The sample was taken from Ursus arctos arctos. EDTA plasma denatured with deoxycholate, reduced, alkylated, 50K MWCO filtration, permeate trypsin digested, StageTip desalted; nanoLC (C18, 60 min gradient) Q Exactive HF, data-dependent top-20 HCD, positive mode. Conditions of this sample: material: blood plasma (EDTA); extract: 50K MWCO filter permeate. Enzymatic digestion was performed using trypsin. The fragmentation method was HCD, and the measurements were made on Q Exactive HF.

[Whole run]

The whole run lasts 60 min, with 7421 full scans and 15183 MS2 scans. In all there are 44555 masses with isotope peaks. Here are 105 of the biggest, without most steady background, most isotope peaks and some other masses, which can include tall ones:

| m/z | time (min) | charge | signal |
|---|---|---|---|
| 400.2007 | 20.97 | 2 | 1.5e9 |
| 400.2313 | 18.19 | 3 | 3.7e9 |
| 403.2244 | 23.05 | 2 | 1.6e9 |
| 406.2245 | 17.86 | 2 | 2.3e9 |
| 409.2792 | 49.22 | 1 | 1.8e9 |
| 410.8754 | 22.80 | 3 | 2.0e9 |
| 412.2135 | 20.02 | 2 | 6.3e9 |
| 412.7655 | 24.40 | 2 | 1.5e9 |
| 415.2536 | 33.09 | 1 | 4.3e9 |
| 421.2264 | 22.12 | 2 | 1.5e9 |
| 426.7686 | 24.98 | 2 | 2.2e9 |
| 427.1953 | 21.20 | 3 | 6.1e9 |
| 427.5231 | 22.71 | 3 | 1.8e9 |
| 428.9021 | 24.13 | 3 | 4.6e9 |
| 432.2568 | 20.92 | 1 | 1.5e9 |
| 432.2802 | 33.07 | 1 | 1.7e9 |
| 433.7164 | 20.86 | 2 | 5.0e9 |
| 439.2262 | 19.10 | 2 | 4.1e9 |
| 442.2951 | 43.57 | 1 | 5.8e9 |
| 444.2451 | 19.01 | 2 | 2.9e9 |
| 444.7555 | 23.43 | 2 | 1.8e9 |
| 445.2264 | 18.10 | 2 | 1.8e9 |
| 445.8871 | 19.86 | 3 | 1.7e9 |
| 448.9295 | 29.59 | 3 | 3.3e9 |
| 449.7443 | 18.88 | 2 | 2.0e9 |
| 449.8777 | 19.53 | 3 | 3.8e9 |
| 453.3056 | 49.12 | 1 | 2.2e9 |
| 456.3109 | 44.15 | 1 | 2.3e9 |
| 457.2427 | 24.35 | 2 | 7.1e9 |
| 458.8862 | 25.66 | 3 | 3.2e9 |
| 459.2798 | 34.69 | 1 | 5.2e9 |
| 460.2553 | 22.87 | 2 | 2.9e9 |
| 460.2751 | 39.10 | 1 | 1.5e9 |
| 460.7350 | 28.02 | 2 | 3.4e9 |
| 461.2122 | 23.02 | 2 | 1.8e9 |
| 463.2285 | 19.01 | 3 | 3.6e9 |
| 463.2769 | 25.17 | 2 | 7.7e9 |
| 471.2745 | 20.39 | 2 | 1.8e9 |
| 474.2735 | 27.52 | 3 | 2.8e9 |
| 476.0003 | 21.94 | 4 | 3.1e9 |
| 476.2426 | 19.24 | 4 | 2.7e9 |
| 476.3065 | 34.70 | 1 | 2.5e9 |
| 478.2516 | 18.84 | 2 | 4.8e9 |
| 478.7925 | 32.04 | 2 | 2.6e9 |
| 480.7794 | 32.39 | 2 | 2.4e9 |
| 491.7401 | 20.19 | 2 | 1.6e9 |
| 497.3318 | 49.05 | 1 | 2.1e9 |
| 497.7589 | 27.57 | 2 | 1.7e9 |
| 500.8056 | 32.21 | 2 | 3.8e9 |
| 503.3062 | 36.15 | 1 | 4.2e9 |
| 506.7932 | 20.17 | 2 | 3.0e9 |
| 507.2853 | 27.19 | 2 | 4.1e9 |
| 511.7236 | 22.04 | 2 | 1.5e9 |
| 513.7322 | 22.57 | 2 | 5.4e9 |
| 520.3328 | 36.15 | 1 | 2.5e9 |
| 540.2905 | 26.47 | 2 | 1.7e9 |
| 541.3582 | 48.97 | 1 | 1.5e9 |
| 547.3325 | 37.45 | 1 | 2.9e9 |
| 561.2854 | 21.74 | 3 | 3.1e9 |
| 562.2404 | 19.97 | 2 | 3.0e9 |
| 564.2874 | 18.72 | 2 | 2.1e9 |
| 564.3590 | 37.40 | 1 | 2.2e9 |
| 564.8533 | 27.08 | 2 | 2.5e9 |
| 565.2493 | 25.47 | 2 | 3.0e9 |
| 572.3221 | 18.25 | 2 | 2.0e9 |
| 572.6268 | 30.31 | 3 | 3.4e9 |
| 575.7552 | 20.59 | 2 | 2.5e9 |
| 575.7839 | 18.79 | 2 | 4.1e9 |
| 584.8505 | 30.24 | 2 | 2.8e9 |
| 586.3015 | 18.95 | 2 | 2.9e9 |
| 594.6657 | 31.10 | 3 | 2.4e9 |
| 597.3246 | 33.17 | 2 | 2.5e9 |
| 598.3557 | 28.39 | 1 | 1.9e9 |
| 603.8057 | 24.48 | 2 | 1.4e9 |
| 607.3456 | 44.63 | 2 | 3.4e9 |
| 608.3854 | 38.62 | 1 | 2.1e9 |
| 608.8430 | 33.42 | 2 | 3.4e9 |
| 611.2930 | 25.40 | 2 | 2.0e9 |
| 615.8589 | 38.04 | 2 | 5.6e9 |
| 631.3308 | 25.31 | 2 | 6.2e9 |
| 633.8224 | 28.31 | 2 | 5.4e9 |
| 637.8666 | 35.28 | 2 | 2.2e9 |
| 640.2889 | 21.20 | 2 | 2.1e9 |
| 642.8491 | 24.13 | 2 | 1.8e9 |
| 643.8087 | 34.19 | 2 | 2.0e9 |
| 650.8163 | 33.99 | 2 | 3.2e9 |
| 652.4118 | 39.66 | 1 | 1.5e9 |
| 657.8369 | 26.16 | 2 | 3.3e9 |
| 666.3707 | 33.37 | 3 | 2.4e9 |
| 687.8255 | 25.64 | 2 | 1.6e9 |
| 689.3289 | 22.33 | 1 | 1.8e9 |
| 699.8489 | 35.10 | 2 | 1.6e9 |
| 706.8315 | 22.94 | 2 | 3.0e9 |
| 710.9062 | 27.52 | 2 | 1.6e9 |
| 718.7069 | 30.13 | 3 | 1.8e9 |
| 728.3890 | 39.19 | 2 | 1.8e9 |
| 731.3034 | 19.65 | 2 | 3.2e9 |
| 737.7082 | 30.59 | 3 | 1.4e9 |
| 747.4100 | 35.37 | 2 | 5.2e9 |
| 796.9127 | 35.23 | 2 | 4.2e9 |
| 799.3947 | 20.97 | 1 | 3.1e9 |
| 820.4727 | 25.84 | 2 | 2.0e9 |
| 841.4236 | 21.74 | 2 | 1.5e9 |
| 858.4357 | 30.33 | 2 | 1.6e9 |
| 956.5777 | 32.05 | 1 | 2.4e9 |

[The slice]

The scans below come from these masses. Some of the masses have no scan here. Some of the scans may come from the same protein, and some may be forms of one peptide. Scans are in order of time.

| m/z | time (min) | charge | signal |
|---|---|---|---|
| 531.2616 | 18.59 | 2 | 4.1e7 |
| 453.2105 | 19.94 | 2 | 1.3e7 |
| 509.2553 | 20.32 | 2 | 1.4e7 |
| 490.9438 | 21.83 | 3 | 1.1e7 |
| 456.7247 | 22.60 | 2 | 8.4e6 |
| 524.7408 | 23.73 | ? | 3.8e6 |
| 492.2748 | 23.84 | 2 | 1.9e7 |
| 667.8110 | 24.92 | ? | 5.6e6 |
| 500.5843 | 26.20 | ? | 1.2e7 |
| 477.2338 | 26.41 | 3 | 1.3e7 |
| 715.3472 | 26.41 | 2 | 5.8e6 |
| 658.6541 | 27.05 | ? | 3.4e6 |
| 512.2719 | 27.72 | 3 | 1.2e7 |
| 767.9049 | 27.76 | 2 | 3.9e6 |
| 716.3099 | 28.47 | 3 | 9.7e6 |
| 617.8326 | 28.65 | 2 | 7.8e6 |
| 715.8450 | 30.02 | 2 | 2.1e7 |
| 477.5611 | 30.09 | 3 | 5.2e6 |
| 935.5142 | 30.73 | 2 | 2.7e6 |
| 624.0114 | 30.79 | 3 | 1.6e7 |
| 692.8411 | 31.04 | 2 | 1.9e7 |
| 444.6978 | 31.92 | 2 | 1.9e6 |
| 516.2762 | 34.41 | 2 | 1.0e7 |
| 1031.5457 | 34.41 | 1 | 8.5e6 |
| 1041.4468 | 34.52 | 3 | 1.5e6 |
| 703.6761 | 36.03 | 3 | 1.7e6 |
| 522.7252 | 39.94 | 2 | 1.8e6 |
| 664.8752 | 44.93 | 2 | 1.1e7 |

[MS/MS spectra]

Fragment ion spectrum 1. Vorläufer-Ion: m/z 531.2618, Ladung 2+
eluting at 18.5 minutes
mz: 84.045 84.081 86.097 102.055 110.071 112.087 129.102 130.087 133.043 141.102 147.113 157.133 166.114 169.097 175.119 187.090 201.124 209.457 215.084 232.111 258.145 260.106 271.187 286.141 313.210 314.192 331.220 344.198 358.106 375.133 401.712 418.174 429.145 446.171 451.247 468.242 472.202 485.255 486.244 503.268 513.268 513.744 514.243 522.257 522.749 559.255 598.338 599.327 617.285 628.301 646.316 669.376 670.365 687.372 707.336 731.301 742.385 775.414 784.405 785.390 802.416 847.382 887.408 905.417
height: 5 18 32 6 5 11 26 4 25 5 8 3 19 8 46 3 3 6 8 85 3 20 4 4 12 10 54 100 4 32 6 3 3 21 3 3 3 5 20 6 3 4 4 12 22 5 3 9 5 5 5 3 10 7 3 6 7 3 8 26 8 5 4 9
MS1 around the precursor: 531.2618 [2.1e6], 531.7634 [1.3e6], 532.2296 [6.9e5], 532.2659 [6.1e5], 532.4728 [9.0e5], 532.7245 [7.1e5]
Peaks accounted for:
| m/z | ion |
|---|---|
| 175.119 | y1+ |
| 331.220 | y2+ |
| 503.268 | y4+ |
| 344.198 | y6++ |
| 802.416 | y7+ |
| 401.712 | y7++ |
| 451.247 | y8++ |
| 260.106 | b2+ |
| 375.133 | b3+ |
| 446.171 | b4+ |
| 559.255 | b5+ |
| 731.301 | b7+ |
| 887.408 | b8+ |
| 313.210 | y2-H2O+ |
| 314.192 | y2-NH3+ |
| 485.255 | y4-H2O+ |
| 486.244 | y4-NH3+ |
| 598.338 | y5-H2O+ |
| 599.327 | y5-NH3+ |
| 669.376 | y6-H2O+ |
| 670.365 | y6-NH3+ |
| 784.405 | y7-H2O+ |
| 785.390 | y7-NH3+ |
| 133.043 | a1+ |
| 232.111 | a2+ |
| 418.174 | a4+ |
| 522.257 | parent-H2O++ |
| 522.749 | parent-NH3++ |
| 286.141 | internal VDA |
| 86.097 | Imm-L/I |
| 112.087 | Imm-R-NH3 |
Top candidate: C(cam)VDALGDRR
Match confidence: confident

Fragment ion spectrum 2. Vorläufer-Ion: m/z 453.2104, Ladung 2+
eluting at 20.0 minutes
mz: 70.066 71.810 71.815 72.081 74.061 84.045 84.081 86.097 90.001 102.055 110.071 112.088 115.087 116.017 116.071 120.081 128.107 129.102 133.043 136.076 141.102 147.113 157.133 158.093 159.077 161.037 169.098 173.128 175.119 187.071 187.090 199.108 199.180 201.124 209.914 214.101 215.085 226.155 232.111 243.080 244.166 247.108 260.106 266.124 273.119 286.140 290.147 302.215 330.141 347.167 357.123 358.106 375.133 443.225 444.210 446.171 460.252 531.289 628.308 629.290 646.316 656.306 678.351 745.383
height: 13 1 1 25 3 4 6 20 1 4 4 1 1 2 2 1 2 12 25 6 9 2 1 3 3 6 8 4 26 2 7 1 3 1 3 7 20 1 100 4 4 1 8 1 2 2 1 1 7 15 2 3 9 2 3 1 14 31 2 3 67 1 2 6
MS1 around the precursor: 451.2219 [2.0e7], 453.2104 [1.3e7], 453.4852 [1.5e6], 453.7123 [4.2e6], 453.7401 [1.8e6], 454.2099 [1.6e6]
Against scan 1, the neutral mass is about 156.10 Da lighter. The peaks in common include that scan's b2+, b3+, b4+ and y1+. Moved by the same mass: that scan's y4+ to 347.167 (y3+ here), y7+ to 646.316 (y6+ here).
Peaks accounted for:
| m/z | ion |
|---|---|
| 175.119 | y1+ |
| 290.147 | y2+ |
| 347.167 | y3+ |
| 460.252 | y4+ |
| 531.289 | y5+ |
| 646.316 | y6+ |
| 745.383 | y7+ |
| 260.106 | b2+ |
| 375.133 | b3+ |
| 446.171 | b4+ |
| 158.093 | y1-NH3+ |
| 273.119 | y2-NH3+ |
| 330.141 | y3-NH3+ |
| 443.225 | y4-NH3+ |
| 628.308 | y6-H2O+ |
| 629.290 | y6-NH3+ |
| 357.123 | b3-H2O+ |
| 133.043 | a1+ |
| 232.111 | a2+ |
| 444.210 | parent-H2O++ |
| 159.077 | internal DA-CO |
| 187.071 | internal DA |
| 286.140 | internal VDA |
| 72.081 | Imm-V |
| 86.097 | Imm-L/I |
| 112.088 | Imm-R-NH3 |
Top candidate: C(cam)VDALGDR
Match confidence: confident

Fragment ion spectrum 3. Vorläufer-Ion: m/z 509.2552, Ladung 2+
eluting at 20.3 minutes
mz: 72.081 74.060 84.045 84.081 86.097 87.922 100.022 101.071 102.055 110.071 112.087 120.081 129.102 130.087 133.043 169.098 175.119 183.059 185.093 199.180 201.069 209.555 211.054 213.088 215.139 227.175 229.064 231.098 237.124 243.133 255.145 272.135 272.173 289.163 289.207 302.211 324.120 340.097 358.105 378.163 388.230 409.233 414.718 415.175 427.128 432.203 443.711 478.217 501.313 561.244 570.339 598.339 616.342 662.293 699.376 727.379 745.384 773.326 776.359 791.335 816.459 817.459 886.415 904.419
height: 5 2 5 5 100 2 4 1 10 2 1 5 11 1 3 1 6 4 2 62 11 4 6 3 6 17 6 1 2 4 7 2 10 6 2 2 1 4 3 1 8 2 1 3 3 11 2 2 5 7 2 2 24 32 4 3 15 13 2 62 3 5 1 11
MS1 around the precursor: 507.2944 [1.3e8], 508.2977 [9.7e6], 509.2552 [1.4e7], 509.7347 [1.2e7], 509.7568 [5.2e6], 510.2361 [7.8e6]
Peaks accounted for:
| m/z | ion |
|---|---|
| 175.119 | y1+ |
| 272.173 | y2+ |
| 432.203 | y3+ |
| 561.244 | y4+ |
| 662.293 | y5+ |
| 791.335 | y6+ |
| 904.419 | y7+ |
| 227.175 | b2+ |
| 255.145 | y2-NH3+ |
| 415.175 | y3-NH3+ |
| 773.326 | y6-H2O+ |
| 886.415 | y7-H2O+ |
| 443.711 | y7-H2O++ |
| 199.180 | a2+ |
| 213.088 | internal ET-H2O |
| 215.139 | internal LE-CO |
| 231.098 | internal ET |
| 243.133 | internal LE |
| 74.060 | Imm-T |
| 84.045 | Imm-E-H2O |
| 86.097 | Imm-L/I |
| 102.055 | Imm-E |
| 112.087 | Imm-R-NH3 |
| 133.043 | Imm-C(cam) |
Top candidate: LLETEC(cam)PR
Match confidence: confident

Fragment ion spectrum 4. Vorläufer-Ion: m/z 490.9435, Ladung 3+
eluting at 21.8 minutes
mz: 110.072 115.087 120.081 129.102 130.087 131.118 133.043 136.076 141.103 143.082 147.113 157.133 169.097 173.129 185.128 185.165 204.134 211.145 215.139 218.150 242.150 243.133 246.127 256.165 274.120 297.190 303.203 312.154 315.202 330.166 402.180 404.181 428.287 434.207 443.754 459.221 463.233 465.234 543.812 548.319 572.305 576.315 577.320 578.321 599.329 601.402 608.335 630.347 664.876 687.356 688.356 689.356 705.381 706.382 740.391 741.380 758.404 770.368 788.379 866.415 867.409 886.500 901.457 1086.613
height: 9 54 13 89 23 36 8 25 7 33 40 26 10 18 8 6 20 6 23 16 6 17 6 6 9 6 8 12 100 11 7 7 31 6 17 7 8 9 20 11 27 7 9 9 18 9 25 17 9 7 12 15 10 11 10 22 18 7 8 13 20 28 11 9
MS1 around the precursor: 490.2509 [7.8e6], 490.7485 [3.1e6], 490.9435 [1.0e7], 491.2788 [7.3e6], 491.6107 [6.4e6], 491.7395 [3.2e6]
Peaks accounted for:
| m/z | ion |
|---|---|
| 147.113 | y1+ |
| 218.150 | y2+ |
| 315.202 | y3+ |
| 428.287 | y4+ |
| 630.347 | y6+ |
| 758.404 | y7+ |
| 886.500 | y8+ |
| 443.754 | y8++ |
| 1086.613 | y10+ |
| 543.812 | y10++ |
| 608.335 | y11++ |
| 664.876 | y12++ |
| 143.082 | b2+ |
| 256.165 | b3+ |
| 129.102 | y1-H2O+ |
| 130.087 | y1-NH3+ |
| 297.190 | y3-H2O+ |
| 740.391 | y7-H2O+ |
| 741.380 | y7-NH3+ |
| 599.329 | y11-H2O++ |
| 115.087 | a2+ |
| 141.103 | internal PA-CO |
| 157.133 | internal AI-CO |
| 169.097 | internal PA |
| 185.128 | internal AI |
| 211.145 | internal IP |
| 215.139 | internal IE-CO |
| 243.133 | internal IE |
| 312.154 | internal IES-H2O |
| 330.166 | internal IES |
| 459.221 | internal KQSD |
Top candidate: AAIESIKQSDIPAK
Match confidence: confident

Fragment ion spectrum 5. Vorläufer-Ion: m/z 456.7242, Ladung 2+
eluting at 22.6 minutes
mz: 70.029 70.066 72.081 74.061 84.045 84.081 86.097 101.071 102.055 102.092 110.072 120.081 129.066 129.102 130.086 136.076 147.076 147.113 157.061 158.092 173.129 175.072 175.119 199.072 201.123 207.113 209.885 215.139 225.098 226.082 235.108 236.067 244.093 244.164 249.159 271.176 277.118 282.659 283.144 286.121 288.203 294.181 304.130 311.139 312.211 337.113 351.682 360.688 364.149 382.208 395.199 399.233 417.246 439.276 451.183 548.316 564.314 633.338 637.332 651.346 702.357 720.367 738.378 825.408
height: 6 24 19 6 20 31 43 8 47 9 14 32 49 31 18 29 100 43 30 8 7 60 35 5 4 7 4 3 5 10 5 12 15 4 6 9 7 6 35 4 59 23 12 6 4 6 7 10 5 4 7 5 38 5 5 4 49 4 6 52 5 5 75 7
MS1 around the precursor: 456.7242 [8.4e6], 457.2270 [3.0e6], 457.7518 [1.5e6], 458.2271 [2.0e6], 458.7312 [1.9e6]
Peaks accounted for:
| m/z | ion |
|---|---|
| 175.119 | y1+ |
| 288.203 | y2+ |
| 417.246 | y3+ |
| 564.314 | y4+ |
| 282.659 | y4++ |
| 651.346 | y5+ |
| 738.378 | y6+ |
| 825.408 | y7+ |
| 175.072 | b2+ |
| 158.092 | y1-NH3+ |
| 271.176 | y2-NH3+ |
| 399.233 | y3-H2O+ |
| 633.338 | y5-H2O+ |
| 720.367 | y6-H2O+ |
| 360.688 | y6-H2O++ |
| 157.061 | b2-H2O+ |
| 244.093 | b3-H2O+ |
| 147.076 | a2+ |
| 207.113 | internal SF-CO |
| 235.108 | internal SF |
| 277.118 | internal FE |
| 364.149 | internal SFE |
| 451.183 | internal SSFE |
| 84.045 | Imm-E-H2O |
| 86.097 | Imm-L/I |
| 102.055 | Imm-E |
| 120.081 | Imm-F |
Top candidate: SSSSFELR
Match confidence: confident

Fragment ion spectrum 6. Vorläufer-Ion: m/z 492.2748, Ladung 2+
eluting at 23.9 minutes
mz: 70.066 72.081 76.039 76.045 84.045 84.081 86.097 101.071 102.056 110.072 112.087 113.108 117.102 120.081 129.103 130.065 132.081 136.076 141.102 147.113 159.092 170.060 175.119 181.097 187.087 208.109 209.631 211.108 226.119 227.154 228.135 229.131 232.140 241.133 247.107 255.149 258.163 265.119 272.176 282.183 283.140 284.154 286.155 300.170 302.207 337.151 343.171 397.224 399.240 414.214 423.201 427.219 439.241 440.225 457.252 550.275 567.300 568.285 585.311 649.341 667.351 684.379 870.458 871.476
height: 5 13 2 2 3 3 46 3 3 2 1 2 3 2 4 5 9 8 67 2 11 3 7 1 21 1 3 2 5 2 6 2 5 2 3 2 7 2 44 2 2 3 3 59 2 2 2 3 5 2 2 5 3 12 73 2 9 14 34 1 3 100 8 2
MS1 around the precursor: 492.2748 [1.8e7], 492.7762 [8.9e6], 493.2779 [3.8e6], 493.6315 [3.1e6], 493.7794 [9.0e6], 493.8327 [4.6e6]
Peaks accounted for:
| m/z | ion |
|---|---|
| 175.119 | y1+ |
| 232.140 | y2+ |
| 457.252 | y4+ |
| 229.131 | y4++ |
| 585.311 | y5+ |
| 684.379 | y6+ |
| 870.458 | y7+ |
| 300.170 | b2+ |
| 399.240 | b3+ |
| 343.171 | y3-NH3+ |
| 439.241 | y4-H2O+ |
| 440.225 | y4-NH3+ |
| 568.285 | y5-NH3+ |
| 667.351 | y6-NH3+ |
| 427.219 | y7-NH3++ |
| 272.176 | a2+ |
| 226.119 | internal QP |
| 228.135 | internal VQ |
| 283.140 | internal PQG |
| 286.155 | internal WV |
| 414.214 | internal WVQ |
| 70.066 | Imm-P |
| 72.081 | Imm-V |
| 84.045 | Imm-Q-NH3 |
| 86.097 | Imm-L/I |
| 101.071 | Imm-Q |
| 112.087 | Imm-R-NH3 |
| 159.092 | Imm-W |
Top candidate: LWVQPQGR
Match confidence: confident

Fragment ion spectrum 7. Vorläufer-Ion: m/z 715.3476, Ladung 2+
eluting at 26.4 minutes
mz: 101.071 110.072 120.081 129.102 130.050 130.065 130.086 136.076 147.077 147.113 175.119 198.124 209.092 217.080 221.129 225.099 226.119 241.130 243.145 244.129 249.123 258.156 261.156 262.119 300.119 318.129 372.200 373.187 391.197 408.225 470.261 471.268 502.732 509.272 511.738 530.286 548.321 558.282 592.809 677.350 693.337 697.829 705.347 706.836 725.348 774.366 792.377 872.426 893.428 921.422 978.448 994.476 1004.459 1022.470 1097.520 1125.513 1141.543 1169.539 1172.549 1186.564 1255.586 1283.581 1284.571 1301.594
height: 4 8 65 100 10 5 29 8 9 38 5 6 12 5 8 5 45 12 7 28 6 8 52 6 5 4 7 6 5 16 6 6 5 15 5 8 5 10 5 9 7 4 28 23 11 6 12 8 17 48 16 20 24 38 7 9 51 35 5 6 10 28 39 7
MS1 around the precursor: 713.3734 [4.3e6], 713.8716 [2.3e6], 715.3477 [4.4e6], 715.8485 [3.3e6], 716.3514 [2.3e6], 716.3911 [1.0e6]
Peaks accounted for:
| m/z | ion |
|---|---|
| 147.113 | y1+ |
| 261.156 | y2+ |
| 408.225 | y3+ |
| 509.272 | y4+ |
| 725.348 | y6+ |
| 258.156 | b2+ |
| 372.200 | b3+ |
| 558.282 | b4+ |
| 705.347 | b5+ |
| 792.377 | b6+ |
| 921.422 | b7+ |
| 1022.470 | b8+ |
| 511.738 | b8++ |
| 1169.539 | b9+ |
| 1283.581 | b10+ |
| 129.102 | y1-H2O+ |
| 130.086 | y1-NH3+ |
| 243.145 | y2-H2O+ |
| 244.129 | y2-NH3+ |
| 391.197 | y3-NH3+ |
| 241.130 | b2-NH3+ |
| 774.366 | b6-H2O+ |
| 1004.459 | b8-H2O+ |
| 502.732 | b8-H2O++ |
| 530.286 | a4+ |
| 677.350 | a5+ |
| 893.428 | a7+ |
| 994.476 | a8+ |
| 1141.543 | a9+ |
| 1255.586 | a10+ |
| 706.836 | parent-NH3++ |
| 221.129 | internal TF-CO |
| 249.123 | internal TF |
| 262.119 | internal FN |
| 300.119 | internal SET-H2O |
| 318.129 | internal SET |
| 120.081 | Imm-F |
Top candidate: TRNWFSETFNK
Match confidence: confident

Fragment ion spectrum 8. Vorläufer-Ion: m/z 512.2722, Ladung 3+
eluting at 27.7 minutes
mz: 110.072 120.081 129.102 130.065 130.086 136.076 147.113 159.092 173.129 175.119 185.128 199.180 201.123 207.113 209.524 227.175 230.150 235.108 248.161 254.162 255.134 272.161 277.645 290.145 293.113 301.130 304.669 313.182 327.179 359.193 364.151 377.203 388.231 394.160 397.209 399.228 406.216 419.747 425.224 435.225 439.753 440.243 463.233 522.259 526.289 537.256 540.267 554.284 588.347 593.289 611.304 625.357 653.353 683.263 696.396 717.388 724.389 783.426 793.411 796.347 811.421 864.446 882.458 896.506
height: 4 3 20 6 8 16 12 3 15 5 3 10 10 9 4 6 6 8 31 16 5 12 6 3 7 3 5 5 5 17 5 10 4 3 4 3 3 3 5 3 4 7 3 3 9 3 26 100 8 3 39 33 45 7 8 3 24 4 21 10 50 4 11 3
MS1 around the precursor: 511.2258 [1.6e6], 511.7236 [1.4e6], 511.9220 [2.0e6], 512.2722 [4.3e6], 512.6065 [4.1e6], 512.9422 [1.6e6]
Peaks accounted for:
| m/z | ion |
|---|---|
| 147.113 | y1+ |
| 248.161 | y2+ |
| 377.203 | y3+ |
| 540.267 | y4+ |
| 611.304 | y5+ |
| 882.458 | y8+ |
| 254.162 | b2+ |
| 440.243 | b3+ |
| 554.284 | b4+ |
| 277.645 | b4++ |
| 653.353 | b5+ |
| 327.179 | b5++ |
| 724.389 | b6+ |
| 811.421 | b7+ |
| 406.216 | b7++ |
| 129.102 | y1-H2O+ |
| 130.086 | y1-NH3+ |
| 230.150 | y2-H2O+ |
| 359.193 | y3-H2O+ |
| 522.259 | y4-H2O+ |
| 593.289 | y5-H2O+ |
| 864.446 | y8-H2O+ |
| 537.256 | b4-NH3+ |
| 793.411 | b7-H2O+ |
| 397.209 | b7-H2O++ |
| 526.289 | a4+ |
| 625.357 | a5+ |
| 696.396 | a6+ |
| 783.426 | a7+ |
| 173.129 | internal SL-CO |
| 185.128 | internal LA |
| 201.123 | internal SL |
| 207.113 | internal AY-CO |
| 235.108 | internal AY |
| 272.161 | internal ASL |
| 293.113 | internal YE |
| 301.130 | internal WN |
| 364.151 | internal AYE |
| 394.160 | internal YET |
| 435.225 | internal SLAY |
| 136.076 | Imm-Y |
| 159.092 | Imm-W |
Top candidate: RPWNVASLAYETK
Match confidence: confident

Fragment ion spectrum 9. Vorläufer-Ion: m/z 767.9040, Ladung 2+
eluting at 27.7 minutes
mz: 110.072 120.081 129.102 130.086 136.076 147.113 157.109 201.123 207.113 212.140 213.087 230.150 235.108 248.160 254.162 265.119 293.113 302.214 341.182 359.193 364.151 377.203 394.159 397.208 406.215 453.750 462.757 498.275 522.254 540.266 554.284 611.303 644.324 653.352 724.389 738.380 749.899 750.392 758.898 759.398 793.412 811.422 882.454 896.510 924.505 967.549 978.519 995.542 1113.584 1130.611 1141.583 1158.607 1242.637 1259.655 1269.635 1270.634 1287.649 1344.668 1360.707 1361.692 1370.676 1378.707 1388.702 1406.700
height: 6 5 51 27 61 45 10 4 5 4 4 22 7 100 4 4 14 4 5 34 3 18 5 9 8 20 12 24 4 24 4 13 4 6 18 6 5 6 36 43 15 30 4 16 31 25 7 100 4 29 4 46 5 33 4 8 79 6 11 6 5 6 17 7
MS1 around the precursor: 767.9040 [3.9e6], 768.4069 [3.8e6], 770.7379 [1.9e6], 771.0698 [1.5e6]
The same neutral mass as scan 8, at another charge and at about the same time. The peaks in common include scan 8's b7+, b7++, y1+, y2+, y3+, y4+, y5+ and y8+.
Peaks accounted for:
| m/z | ion |
|---|---|
| 147.113 | y1+ |
| 248.160 | y2+ |
| 377.203 | y3+ |
| 540.266 | y4+ |
| 611.303 | y5+ |
| 882.454 | y8+ |
| 1378.707 | y12+ |
| 254.162 | b2+ |
| 554.284 | b4+ |
| 653.352 | b5+ |
| 724.389 | b6+ |
| 811.422 | b7+ |
| 406.215 | b7++ |
| 924.505 | b8+ |
| 462.757 | b8++ |
| 995.542 | b9+ |
| 498.275 | b9++ |
| 1158.607 | b10+ |
| 1287.649 | b11+ |
| 644.324 | b11++ |
| 1388.702 | b12+ |
| 129.102 | y1-H2O+ |
| 130.086 | y1-NH3+ |
| 230.150 | y2-H2O+ |
| 359.193 | y3-H2O+ |
| 522.254 | y4-H2O+ |
| 793.412 | b7-H2O+ |
| 397.208 | b7-H2O++ |
| 453.750 | b8-H2O++ |
| 978.519 | b9-NH3+ |
| 1141.583 | b10-NH3+ |
| 1269.635 | b11-H2O+ |
| 1270.634 | b11-NH3+ |
| 1370.676 | b12-H2O+ |
| 896.510 | a8+ |
| 967.549 | a9+ |
| 1130.611 | a10+ |
| 1259.655 | a11+ |
| 1360.707 | a12+ |
| 758.898 | parent-H2O++ |
| 759.398 | parent-NH3++ |
| 201.123 | internal SL |
| 207.113 | internal AY-CO |
| 235.108 | internal AY |
| 265.119 | internal YE-CO |
| 293.113 | internal YE |
| 364.151 | internal AYE |
| 394.159 | internal YET |
| 136.076 | Imm-Y |
Top candidate: RPWNVASLAYETK
Match confidence: confident

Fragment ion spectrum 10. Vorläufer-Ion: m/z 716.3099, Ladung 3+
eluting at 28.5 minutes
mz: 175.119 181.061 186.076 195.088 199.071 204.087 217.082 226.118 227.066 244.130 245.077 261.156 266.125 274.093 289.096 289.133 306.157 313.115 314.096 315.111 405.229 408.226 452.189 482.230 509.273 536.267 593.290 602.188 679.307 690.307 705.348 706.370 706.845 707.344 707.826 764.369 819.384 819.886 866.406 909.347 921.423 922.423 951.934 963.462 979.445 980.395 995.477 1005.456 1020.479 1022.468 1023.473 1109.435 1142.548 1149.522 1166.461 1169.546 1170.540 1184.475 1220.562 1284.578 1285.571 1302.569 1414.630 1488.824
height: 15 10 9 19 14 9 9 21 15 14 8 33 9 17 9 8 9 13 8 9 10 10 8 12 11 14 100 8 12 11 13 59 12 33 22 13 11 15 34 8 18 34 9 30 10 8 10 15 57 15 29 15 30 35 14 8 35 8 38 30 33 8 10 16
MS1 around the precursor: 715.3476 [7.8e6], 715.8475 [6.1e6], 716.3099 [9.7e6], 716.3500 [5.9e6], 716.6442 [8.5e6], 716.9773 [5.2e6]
Peaks accounted for:
| m/z | ion |
|---|---|
| 175.119 | y1+ |
| 306.157 | y2+ |
| 405.229 | y3+ |
| 536.267 | y4+ |
| 593.290 | y5+ |
| 706.370 | y6+ |
| 866.406 | y7+ |
| 963.462 | y8+ |
| 482.230 | y8++ |
| 1020.479 | y9+ |
| 1149.522 | y10+ |
| 1220.562 | y11+ |
| 679.307 | y12++ |
| 1414.630 | y13+ |
| 707.826 | y13++ |
| 764.369 | y14++ |
| 951.934 | y17++ |
| 245.077 | b2+ |
| 1184.475 | b11+ |
| 289.133 | y2-NH3+ |
| 819.384 | y15-H2O++ |
| 819.886 | y15-NH3++ |
| 227.066 | b2-H2O+ |
| 314.096 | b3-H2O+ |
| 602.188 | b5-H2O+ |
| 909.347 | b8-H2O+ |
| 980.395 | b9-H2O+ |
| 1109.435 | b10-H2O+ |
| 1166.461 | b11-H2O+ |
| 217.082 | a2+ |
| 195.088 | internal GH |
| 266.125 | internal GHA |
| 289.096 | internal C(cam)Q |
| 315.111 | internal GPC(cam) |
Top candidate: EDSC(cam)QLGHAEGPC(cam)LGMVMR
Match confidence: confident

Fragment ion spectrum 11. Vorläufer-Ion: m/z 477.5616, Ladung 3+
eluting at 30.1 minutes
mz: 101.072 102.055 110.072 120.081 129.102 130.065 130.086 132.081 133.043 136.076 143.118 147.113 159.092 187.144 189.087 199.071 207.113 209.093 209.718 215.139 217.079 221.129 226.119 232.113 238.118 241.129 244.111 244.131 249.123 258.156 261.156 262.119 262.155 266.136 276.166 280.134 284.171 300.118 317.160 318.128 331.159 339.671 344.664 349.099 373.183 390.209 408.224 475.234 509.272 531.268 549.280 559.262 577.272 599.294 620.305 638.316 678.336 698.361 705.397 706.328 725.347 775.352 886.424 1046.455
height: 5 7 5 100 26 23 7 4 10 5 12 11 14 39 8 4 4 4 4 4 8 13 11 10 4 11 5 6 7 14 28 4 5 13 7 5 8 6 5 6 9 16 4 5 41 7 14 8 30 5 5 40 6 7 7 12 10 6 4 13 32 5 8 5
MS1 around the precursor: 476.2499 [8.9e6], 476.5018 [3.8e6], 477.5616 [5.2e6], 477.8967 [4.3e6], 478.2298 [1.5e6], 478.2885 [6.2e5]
Against scan 7, the neutral mass is about 0.98 Da heavier. The peaks in common include that scan's b2+, y1+, y2+, y3+, y4+ and y6+. Moved by the same mass: scan 7's b3+ to 373.183, b4+ to 559.262, b5+ to 706.328.
Peaks accounted for:
| m/z | ion |
|---|---|
| 147.113 | y1+ |
| 261.156 | y2+ |
| 408.224 | y3+ |
| 509.272 | y4+ |
| 638.316 | y5+ |
| 725.347 | y6+ |
| 258.156 | b2+ |
| 373.183 | b3+ |
| 559.262 | b4+ |
| 280.134 | b4++ |
| 706.328 | b5+ |
| 129.102 | y1-H2O+ |
| 130.086 | y1-NH3+ |
| 244.131 | y2-NH3+ |
| 620.305 | y5-H2O+ |
| 241.129 | b2-NH3+ |
| 344.664 | b5-H2O++ |
| 775.352 | b6-H2O+ |
| 531.268 | a4+ |
| 678.336 | a5+ |
| 221.129 | internal TF-CO |
| 249.123 | internal TF |
| 262.119 | internal FN |
| 300.118 | internal SET-H2O |
| 318.128 | internal SET |
| 102.055 | Imm-E |
| 120.081 | Imm-F |
| 159.092 | Imm-W |
Top candidate: TRN(deam)WFSETFNK
Match confidence: confident

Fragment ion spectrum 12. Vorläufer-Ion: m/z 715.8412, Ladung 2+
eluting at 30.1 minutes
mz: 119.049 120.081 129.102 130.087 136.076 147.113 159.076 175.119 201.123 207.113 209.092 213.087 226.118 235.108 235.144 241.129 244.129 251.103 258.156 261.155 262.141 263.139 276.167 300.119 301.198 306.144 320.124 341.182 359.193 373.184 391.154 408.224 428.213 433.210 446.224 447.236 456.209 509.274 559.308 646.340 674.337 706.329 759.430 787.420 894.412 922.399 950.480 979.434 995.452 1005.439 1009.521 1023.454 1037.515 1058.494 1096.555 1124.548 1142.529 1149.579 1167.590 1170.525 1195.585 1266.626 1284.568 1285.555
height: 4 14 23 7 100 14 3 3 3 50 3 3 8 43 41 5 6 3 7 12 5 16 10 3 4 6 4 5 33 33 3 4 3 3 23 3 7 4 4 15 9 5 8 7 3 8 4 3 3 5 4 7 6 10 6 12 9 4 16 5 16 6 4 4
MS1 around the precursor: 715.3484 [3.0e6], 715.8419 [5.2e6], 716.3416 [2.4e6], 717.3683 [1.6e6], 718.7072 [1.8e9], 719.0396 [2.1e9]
Same neutral mass as scan 11, in a different charge state and at about the same time. Shared peaks include scan 11's b2+, b3+, b5+, y1+, y2+, y3+ and y4+.
Peaks accounted for:
| m/z | ion |
|---|---|
| 147.113 | y1+ |
| 261.155 | y2+ |
| 408.224 | y3+ |
| 509.274 | y4+ |
| 1058.494 | y8+ |
| 258.156 | b2+ |
| 373.184 | b3+ |
| 706.329 | b5+ |
| 922.399 | b7+ |
| 1023.454 | b8+ |
| 1170.525 | b9+ |
| 1284.568 | b10+ |
| 129.102 | y1-H2O+ |
| 130.087 | y1-NH3+ |
| 244.129 | y2-NH3+ |
| 241.129 | b2-NH3+ |
| 1005.439 | b8-H2O+ |
| 894.412 | a7+ |
| 995.452 | a8+ |
| 1142.529 | a9+ |
| 120.081 | Imm-F |
Top candidate: TRN(deam)WFSETFNK
Match confidence: confident

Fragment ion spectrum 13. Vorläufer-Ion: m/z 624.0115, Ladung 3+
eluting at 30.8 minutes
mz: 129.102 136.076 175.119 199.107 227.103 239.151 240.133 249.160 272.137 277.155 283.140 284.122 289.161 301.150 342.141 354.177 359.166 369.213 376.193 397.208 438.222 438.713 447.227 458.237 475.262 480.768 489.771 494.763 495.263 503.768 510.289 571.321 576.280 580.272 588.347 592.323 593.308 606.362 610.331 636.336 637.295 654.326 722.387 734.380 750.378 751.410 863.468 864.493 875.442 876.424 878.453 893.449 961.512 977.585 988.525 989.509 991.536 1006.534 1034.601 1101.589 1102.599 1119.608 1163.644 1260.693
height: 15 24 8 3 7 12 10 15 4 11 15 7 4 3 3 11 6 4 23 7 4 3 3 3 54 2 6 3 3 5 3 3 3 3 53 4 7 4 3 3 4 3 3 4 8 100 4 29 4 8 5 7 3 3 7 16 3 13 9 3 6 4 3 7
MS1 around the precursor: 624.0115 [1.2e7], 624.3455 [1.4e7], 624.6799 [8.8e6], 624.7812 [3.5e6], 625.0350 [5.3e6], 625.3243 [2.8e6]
Peaks accounted for:
| m/z | ion |
|---|---|
| 175.119 | y1+ |
| 289.161 | y2+ |
| 376.193 | y3+ |
| 475.262 | y4+ |
| 588.347 | y5+ |
| 751.410 | y6+ |
| 864.493 | y7+ |
| 977.585 | y8+ |
| 1034.601 | y9+ |
| 1163.644 | y10+ |
| 1260.693 | y11+ |
| 610.331 | b6+ |
| 893.449 | b9+ |
| 447.227 | b9++ |
| 1006.534 | b10+ |
| 503.768 | b10++ |
| 1119.608 | b11+ |
| 272.137 | y2-NH3+ |
| 359.166 | y3-NH3+ |
| 458.237 | y4-NH3+ |
| 571.321 | y5-NH3+ |
| 734.380 | y6-NH3+ |
| 239.151 | b2-H2O+ |
| 240.133 | b2-NH3+ |
| 592.323 | b6-H2O+ |
| 593.308 | b6-NH3+ |
| 875.442 | b9-H2O+ |
| 876.424 | b9-NH3+ |
| 438.222 | b9-H2O++ |
| 438.713 | b9-NH3++ |
| 988.525 | b10-H2O+ |
| 989.509 | b10-NH3+ |
| 494.763 | b10-H2O++ |
| 1102.599 | b11-NH3+ |
| 199.107 | internal PE-CO |
| 227.103 | internal PE |
| 249.160 | internal IY-CO |
| 277.155 | internal IY |
| 283.140 | internal PGQ |
| 284.122 | internal PEG |
| 301.150 | internal VSN |
| 354.177 | internal PGQA |
| 397.208 | internal PEGL |
| 510.289 | internal PEGLI |
| 580.272 | internal PGQAPE |
| 136.076 | Imm-Y |
| 495.263 | b10-H2O++ iso1 |
Top candidate: QKPGQAPEGLIYLVSNR
Match confidence: confident

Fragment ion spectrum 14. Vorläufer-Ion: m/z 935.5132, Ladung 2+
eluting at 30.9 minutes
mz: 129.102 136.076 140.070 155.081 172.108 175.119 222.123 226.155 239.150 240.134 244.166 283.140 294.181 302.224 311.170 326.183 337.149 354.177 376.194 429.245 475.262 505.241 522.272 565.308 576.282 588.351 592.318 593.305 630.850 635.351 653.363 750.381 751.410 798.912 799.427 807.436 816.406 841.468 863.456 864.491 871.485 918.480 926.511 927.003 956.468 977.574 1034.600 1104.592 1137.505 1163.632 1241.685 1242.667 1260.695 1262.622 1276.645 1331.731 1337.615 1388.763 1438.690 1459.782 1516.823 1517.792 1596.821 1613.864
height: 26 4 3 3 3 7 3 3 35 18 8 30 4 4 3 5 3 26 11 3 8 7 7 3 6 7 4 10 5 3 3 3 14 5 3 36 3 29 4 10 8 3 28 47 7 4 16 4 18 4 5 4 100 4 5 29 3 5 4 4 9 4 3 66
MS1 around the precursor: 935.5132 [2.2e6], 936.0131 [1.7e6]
Same neutral mass as scan 13, in a different charge state and at about the same time. The peaks in common include scan 13's y4+, y5+, y6+, y7+, y8+, y9+, y10+ and y11+.
Peaks accounted for:
| m/z | ion |
|---|---|
| 175.119 | y1+ |
| 376.194 | y3+ |
| 475.262 | y4+ |
| 588.351 | y5+ |
| 751.410 | y6+ |
| 864.491 | y7+ |
| 977.574 | y8+ |
| 1034.600 | y9+ |
| 1163.632 | y10+ |
| 1260.695 | y11+ |
| 630.850 | y11++ |
| 1331.731 | y12+ |
| 1459.782 | y13+ |
| 1516.823 | y14+ |
| 1613.864 | y15+ |
| 807.436 | y15++ |
| 871.485 | y16++ |
| 239.150 | b2-H2O+ |
| 240.134 | b2-NH3+ |
| 522.272 | b5-NH3+ |
| 592.318 | b6-H2O+ |
| 593.305 | b6-NH3+ |
| 926.511 | parent-H2O++ |
| 927.003 | parent-NH3++ |
| 155.081 | internal PG |
| 226.155 | internal KP |
| 283.140 | internal PGQ |
| 354.177 | internal PGQA |
| 136.076 | Imm-Y |
Top candidate: QKPGQAPEGLIYLVSNR
Match confidence: confident

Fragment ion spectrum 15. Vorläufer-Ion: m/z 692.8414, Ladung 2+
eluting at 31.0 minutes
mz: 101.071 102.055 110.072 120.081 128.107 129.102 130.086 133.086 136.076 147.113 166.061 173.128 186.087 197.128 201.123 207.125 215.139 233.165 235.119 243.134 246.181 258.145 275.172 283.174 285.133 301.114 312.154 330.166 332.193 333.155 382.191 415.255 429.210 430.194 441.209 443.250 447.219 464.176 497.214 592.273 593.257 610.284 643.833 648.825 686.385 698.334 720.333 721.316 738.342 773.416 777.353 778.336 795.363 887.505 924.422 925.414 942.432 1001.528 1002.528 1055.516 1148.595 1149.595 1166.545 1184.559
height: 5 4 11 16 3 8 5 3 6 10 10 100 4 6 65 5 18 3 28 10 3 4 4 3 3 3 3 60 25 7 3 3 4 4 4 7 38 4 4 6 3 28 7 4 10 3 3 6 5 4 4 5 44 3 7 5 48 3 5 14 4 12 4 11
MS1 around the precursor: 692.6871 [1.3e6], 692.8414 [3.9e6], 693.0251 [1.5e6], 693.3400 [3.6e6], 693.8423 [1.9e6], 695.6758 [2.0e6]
Peaks accounted for:
| m/z | ion |
|---|---|
| 147.113 | y1+ |
| 275.172 | y2+ |
| 332.193 | y3+ |
| 447.219 | y4+ |
| 610.284 | y5+ |
| 738.342 | y6+ |
| 795.363 | y7+ |
| 942.432 | y8+ |
| 1055.516 | y9+ |
| 1184.559 | y10+ |
| 201.123 | b2+ |
| 330.166 | b3+ |
| 443.250 | b4+ |
| 129.102 | y1-H2O+ |
| 130.086 | y1-NH3+ |
| 258.145 | y2-NH3+ |
| 429.210 | y4-H2O+ |
| 430.194 | y4-NH3+ |
| 593.257 | y5-NH3+ |
| 721.316 | y6-NH3+ |
| 778.336 | y7-NH3+ |
| 925.414 | y8-NH3+ |
| 1166.545 | y10-H2O+ |
| 312.154 | b3-H2O+ |
| 173.128 | a2+ |
| 415.255 | a4+ |
| 186.087 | internal GQ |
| 215.139 | internal IE-CO |
| 243.134 | internal IE |
| 301.114 | internal N(deam)GQ |
| 333.155 | internal FGQ |
| 464.176 | internal GQYN(deam) |
| 101.071 | Imm-Q |
| 102.055 | Imm-E |
| 120.081 | Imm-F |
| 136.076 | Imm-Y |
Top candidate: SIEIFGQYN(deam)GQK
Match confidence: confident

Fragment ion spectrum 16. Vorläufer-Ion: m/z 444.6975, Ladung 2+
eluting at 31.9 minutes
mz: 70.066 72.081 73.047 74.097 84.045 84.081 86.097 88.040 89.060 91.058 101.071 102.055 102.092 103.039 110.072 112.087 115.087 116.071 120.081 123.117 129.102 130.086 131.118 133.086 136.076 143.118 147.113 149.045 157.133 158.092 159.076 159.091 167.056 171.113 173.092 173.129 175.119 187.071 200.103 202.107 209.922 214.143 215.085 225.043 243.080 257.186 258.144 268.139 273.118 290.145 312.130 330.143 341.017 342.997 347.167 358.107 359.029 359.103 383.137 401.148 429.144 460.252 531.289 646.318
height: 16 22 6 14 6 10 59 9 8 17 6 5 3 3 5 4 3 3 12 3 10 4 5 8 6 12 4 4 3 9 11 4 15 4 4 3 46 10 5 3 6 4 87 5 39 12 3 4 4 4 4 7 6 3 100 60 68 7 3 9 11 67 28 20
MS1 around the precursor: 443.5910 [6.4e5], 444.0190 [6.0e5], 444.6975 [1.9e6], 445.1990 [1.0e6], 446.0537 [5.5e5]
Against scan 2, the neutral mass is about 17.03 Da lighter. Recurring here: scan 2's y1+, y2+, y3+, y4+, y5+ and y6+. Shifted by that mass: that scan's b2+ to 243.080, b3+ to 358.107, b4+ to 429.144.
Peaks accounted for:
| m/z | ion |
|---|---|
| 175.119 | y1+ |
| 290.145 | y2+ |
| 347.167 | y3+ |
| 460.252 | y4+ |
| 531.289 | y5+ |
| 646.318 | y6+ |
| 243.080 | b2+ |
| 358.107 | b3+ |
| 429.144 | b4+ |
| 158.092 | y1-NH3+ |
| 273.118 | y2-NH3+ |
| 330.143 | y3-NH3+ |
| 215.085 | a2+ |
| 401.148 | a4+ |
| 143.118 | internal LG-CO |
| 159.076 | internal DA-CO |
| 171.113 | internal LG |
| 187.071 | internal DA |
| 72.081 | Imm-V |
| 86.097 | Imm-L/I |
| 88.040 | Imm-D |
| 112.087 | Imm-R-NH3 |
Top candidate: C(pyrocam)VDALGDR
Match confidence: leaning

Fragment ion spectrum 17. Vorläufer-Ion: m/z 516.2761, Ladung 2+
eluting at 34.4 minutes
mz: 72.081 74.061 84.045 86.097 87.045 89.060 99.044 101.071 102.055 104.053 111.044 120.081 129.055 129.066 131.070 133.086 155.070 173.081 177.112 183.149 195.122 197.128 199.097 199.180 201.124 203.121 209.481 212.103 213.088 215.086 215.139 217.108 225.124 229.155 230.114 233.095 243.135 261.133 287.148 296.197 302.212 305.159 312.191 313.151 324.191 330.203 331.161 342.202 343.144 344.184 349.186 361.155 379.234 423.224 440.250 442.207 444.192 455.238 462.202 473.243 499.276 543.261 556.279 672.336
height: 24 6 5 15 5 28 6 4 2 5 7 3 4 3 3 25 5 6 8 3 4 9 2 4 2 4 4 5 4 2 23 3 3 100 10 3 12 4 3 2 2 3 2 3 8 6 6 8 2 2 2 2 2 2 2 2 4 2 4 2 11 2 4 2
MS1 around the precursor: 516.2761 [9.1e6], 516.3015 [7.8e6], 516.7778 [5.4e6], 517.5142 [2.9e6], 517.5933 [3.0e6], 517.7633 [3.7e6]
Peaks accounted for:
| m/z | ion |
|---|---|
| 229.155 | y2+ |
| 330.203 | y3+ |
| 243.135 | b2+ |
| 342.202 | b3+ |
| 473.243 | b4+ |
| 312.191 | y3-H2O+ |
| 440.250 | y4-H2O+ |
| 672.336 | y6-H2O+ |
| 225.124 | b2-H2O+ |
| 324.191 | b3-H2O+ |
| 556.279 | b5-H2O+ |
| 102.055 | a1+ |
| 215.139 | a2+ |
| 212.103 | internal TQ-H2O |
| 215.086 | internal MT-H2O |
| 230.114 | internal TQ |
| 233.095 | internal MT |
| 313.151 | internal TQT-H2O |
| 331.161 | internal TQT |
| 343.144 | internal MTQ-H2O |
| 361.155 | internal MTQ |
| 462.202 | internal MTQT |
| 72.081 | Imm-V |
| 74.061 | Imm-T |
| 84.045 | Imm-E-H2O |
| 86.097 | Imm-L/I |
| 101.071 | Imm-Q |
| 104.053 | Imm-M |
Top candidate: EIVMTQTPL
Match confidence: confident

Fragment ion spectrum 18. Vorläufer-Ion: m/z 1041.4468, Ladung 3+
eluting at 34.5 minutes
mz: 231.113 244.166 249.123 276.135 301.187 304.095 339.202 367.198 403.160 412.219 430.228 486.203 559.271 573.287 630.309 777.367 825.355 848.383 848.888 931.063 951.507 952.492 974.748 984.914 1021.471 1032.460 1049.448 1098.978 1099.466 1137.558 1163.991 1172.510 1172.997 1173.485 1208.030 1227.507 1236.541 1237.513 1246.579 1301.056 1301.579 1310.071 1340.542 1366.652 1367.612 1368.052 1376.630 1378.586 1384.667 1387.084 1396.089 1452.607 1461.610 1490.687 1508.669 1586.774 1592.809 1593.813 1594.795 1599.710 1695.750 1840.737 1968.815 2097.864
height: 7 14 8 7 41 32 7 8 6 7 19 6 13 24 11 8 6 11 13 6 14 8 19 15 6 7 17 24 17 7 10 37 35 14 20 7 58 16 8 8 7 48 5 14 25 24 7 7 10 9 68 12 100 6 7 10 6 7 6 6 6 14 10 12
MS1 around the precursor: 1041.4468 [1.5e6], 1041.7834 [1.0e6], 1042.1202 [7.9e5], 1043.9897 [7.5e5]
Peaks accounted for: no assignments
Top candidate: unknown

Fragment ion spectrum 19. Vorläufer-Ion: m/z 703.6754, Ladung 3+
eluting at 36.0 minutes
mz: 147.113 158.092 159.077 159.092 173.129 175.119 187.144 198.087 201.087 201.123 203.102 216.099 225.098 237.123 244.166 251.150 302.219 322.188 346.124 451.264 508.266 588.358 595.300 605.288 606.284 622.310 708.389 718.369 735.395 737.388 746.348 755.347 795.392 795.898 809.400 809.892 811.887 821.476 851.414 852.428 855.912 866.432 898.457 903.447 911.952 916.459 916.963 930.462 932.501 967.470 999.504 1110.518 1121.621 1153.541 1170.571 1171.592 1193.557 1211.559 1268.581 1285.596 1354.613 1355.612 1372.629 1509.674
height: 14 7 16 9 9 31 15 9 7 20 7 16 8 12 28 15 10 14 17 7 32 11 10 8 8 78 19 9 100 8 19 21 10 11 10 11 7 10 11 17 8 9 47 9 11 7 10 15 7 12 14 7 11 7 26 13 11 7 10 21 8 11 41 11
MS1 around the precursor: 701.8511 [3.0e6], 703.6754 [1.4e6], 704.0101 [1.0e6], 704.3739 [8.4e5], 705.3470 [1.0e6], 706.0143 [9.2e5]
Peaks accounted for:
| m/z | ion |
|---|---|
| 175.119 | y1+ |
| 322.188 | y2+ |
| 508.266 | y3+ |
| 595.300 | y4+ |
| 708.389 | y5+ |
| 1285.596 | y10+ |
| 1372.629 | y11+ |
| 1509.674 | y12+ |
| 755.347 | y12++ |
| 811.887 | y13++ |
| 911.952 | y15++ |
| 159.077 | b2+ |
| 737.388 | b7+ |
| 158.092 | y1-NH3+ |
| 1153.541 | y9-H2O+ |
| 1268.581 | y10-NH3+ |
| 1354.613 | y11-H2O+ |
| 1355.612 | y11-NH3+ |
| 746.348 | y12-H2O++ |
| 967.470 | y16-NH3++ |
| 451.264 | internal SLLH |
| 159.092 | Imm-W |
Top candidate: ASQSLLHSNGNT(fo)YLSWFR
Match confidence: leaning
Lower-ranked matches: ASQSLLHS(fo)NGNTYLSWFR (doubtful)
The doubt is over which residue is modified.

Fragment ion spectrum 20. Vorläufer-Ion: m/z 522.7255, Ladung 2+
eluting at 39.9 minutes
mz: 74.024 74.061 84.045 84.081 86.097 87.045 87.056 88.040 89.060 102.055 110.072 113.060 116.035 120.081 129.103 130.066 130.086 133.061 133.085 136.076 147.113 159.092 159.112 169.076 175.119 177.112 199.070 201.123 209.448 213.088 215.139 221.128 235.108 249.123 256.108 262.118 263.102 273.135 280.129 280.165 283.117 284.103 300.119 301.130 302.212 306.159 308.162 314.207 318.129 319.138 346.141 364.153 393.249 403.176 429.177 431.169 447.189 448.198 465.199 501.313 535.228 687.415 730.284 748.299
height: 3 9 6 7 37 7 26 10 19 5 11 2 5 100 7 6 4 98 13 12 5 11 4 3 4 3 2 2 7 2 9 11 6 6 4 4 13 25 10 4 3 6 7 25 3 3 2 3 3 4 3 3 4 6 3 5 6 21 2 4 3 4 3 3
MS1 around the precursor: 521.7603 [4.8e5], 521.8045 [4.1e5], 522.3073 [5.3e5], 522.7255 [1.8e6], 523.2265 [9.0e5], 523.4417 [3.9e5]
Peaks accounted for:
| m/z | ion |
|---|---|
| 133.061 | y1+ |
| 280.129 | y2+ |
| 301.130 | b2+ |
| 448.198 | b3+ |
| 535.228 | b4+ |
| 116.035 | y1-NH3+ |
| 262.118 | y2-H2O+ |
| 263.102 | y2-NH3+ |
| 364.153 | y3-NH3+ |
| 283.117 | b2-H2O+ |
| 284.103 | b2-NH3+ |
| 431.169 | b3-NH3+ |
| 748.299 | b6-NH3+ |
| 87.056 | a1+ |
| 273.135 | a2+ |
| 221.128 | internal TF-CO |
| 235.108 | internal FS |
| 249.123 | internal TF |
| 300.119 | internal SET-H2O |
| 318.129 | internal SET |
| 465.199 | internal FSET |
| 74.061 | Imm-T |
| 84.045 | Imm-E-H2O |
| 102.055 | Imm-E |
| 120.081 | Imm-F |
| 159.092 | Imm-W |
Top candidate: NWFSETFN
Match confidence: confident

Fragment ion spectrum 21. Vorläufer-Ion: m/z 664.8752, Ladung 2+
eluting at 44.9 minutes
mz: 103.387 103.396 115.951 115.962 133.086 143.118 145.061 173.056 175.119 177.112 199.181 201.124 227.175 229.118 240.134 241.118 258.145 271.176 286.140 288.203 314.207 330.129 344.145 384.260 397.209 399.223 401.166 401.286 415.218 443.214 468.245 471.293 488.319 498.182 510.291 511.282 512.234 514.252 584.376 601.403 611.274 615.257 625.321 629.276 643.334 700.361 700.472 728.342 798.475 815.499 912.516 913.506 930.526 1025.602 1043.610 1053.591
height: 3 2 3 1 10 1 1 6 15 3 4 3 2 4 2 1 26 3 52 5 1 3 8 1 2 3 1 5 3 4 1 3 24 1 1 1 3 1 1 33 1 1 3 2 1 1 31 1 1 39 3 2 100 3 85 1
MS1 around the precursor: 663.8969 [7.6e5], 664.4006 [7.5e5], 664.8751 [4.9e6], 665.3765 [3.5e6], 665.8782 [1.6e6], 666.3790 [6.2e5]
Peaks accounted for:
| m/z | ion |
|---|---|
| 175.119 | y1+ |
| 288.203 | y2+ |
| 401.286 | y3+ |
| 488.319 | y4+ |
| 601.403 | y5+ |
| 700.472 | y6+ |
| 815.499 | y7+ |
| 930.526 | y8+ |
| 1043.610 | y9+ |
| 173.056 | b2+ |
| 286.140 | b3+ |
| 399.223 | b4+ |
| 514.252 | b5+ |
| 629.276 | b6+ |
| 728.342 | b7+ |
| 271.176 | y2-NH3+ |
| 384.260 | y3-NH3+ |
| 471.293 | y4-NH3+ |
| 584.376 | y5-NH3+ |
| 798.475 | y7-NH3+ |
| 912.516 | y8-H2O+ |
| 913.506 | y8-NH3+ |
| 1025.602 | y9-H2O+ |
| 145.061 | a2+ |
| 258.145 | a3+ |
| 199.181 | internal II-CO |
| 201.124 | internal IS |
| 227.175 | internal II |
| 229.118 | internal ID |
| 314.207 | internal ISL |
| 330.129 | internal DDV |
| 344.145 | internal IDD |
| 415.218 | internal DVIS |
| 443.214 | internal IDDV |
Top candidate: DGIIDDVISLIR
Match confidence: confident

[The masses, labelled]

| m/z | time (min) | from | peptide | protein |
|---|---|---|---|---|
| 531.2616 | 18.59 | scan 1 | C(cam)VDALGDRR | Complement component C9 (A0A384C7Q7) |
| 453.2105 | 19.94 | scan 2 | C(cam)VDALGDR | Complement component C9 (A0A384C7Q7) |
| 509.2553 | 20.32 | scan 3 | LLETEC(cam)PR | S100A8 |
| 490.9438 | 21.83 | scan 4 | AAIESIKQSDIPAK | APOC1 |
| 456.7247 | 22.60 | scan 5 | SSSSFELR | SHBG |
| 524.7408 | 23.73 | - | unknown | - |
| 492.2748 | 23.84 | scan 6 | LWVQPQGR | SHBG |
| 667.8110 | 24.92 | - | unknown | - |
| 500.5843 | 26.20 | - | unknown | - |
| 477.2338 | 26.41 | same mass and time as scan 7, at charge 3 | TRNWFSETFNK | APOC1 |
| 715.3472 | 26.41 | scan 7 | TRNWFSETFNK | APOC1 |
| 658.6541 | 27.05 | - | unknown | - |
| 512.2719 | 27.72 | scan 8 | RPWNVASLAYETK | Complement component C9 (A0A384C7Q7) |
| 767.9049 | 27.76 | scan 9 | RPWNVASLAYETK | Complement component C9 (A0A384C7Q7) |
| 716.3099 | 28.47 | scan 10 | EDSC(cam)QLGHAEGPC(cam)LGMVMR | Protein AMBP (A0A384DH26) |
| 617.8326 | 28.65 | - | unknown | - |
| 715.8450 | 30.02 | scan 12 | TRN(deam)WFSETFNK | APOC1 |
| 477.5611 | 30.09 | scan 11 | TRN(deam)WFSETFNK | APOC1 |
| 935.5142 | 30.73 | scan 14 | QKPGQAPEGLIYLVSNR | Ig-like domain-containing protein (A0A452TSE4) |
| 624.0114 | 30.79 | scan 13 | QKPGQAPEGLIYLVSNR | Ig-like domain-containing protein (A0A452TSE4) |
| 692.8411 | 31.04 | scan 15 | SIEIFGQYN(deam)GQK | Complement component C9 (A0A384C7Q7) |
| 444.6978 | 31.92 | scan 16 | C(pyrocam)VDALGDR (uncertain) | Complement component C9 (A0A384C7Q7), if the peptide is right |
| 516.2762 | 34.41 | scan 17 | EIVMTQTPL | Ig-like domain-containing protein (A0A452TSE4) |
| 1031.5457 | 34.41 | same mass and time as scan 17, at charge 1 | EIVMTQTPL | Ig-like domain-containing protein (A0A452TSE4) |
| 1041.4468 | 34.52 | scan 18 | unknown | - |
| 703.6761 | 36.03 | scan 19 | ASQSLLHSNGNT(fo)YLSWFR (uncertain) | Ig-like domain-containing protein (A0A452TSE4), if the peptide is right |
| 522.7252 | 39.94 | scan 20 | NWFSETFN | APOC1 |
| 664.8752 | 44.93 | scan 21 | DGIIDDVISLIR | Complement component C9 (A0A384C7Q7) |

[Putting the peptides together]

- Scans 1, 2, 8, 9, 15 and 21: 5 peptides of Complement component C9 (C9, A0A384C7Q7, Ursus maritimus). These scans cover residues 66-86, 195-207 and 422-433 of its 570 residues. Scan 16 may belong here too.
- Scans 4, 7, 11, 12 and 20: 3 peptides of Apolipoprotein C-I (APOC1, P0DPH6, Ursus maritimus). These scans cover residues 54-78 of its 88 residues.
- Scans 5 and 6: 2 peptides of Sex hormone-binding globulin (SHBG, A0A452QA18, Ursus americanus). These scans cover residues 71-78 and 342-349 of its 404 residues.
- Scans 13, 14 and 17: 2 peptides of Ig-like domain-containing protein (A0A452TSE4, Ursus maritimus). These scans cover residues 21-29 and 63-79 of its 151 residues. Scan 19 may belong here too.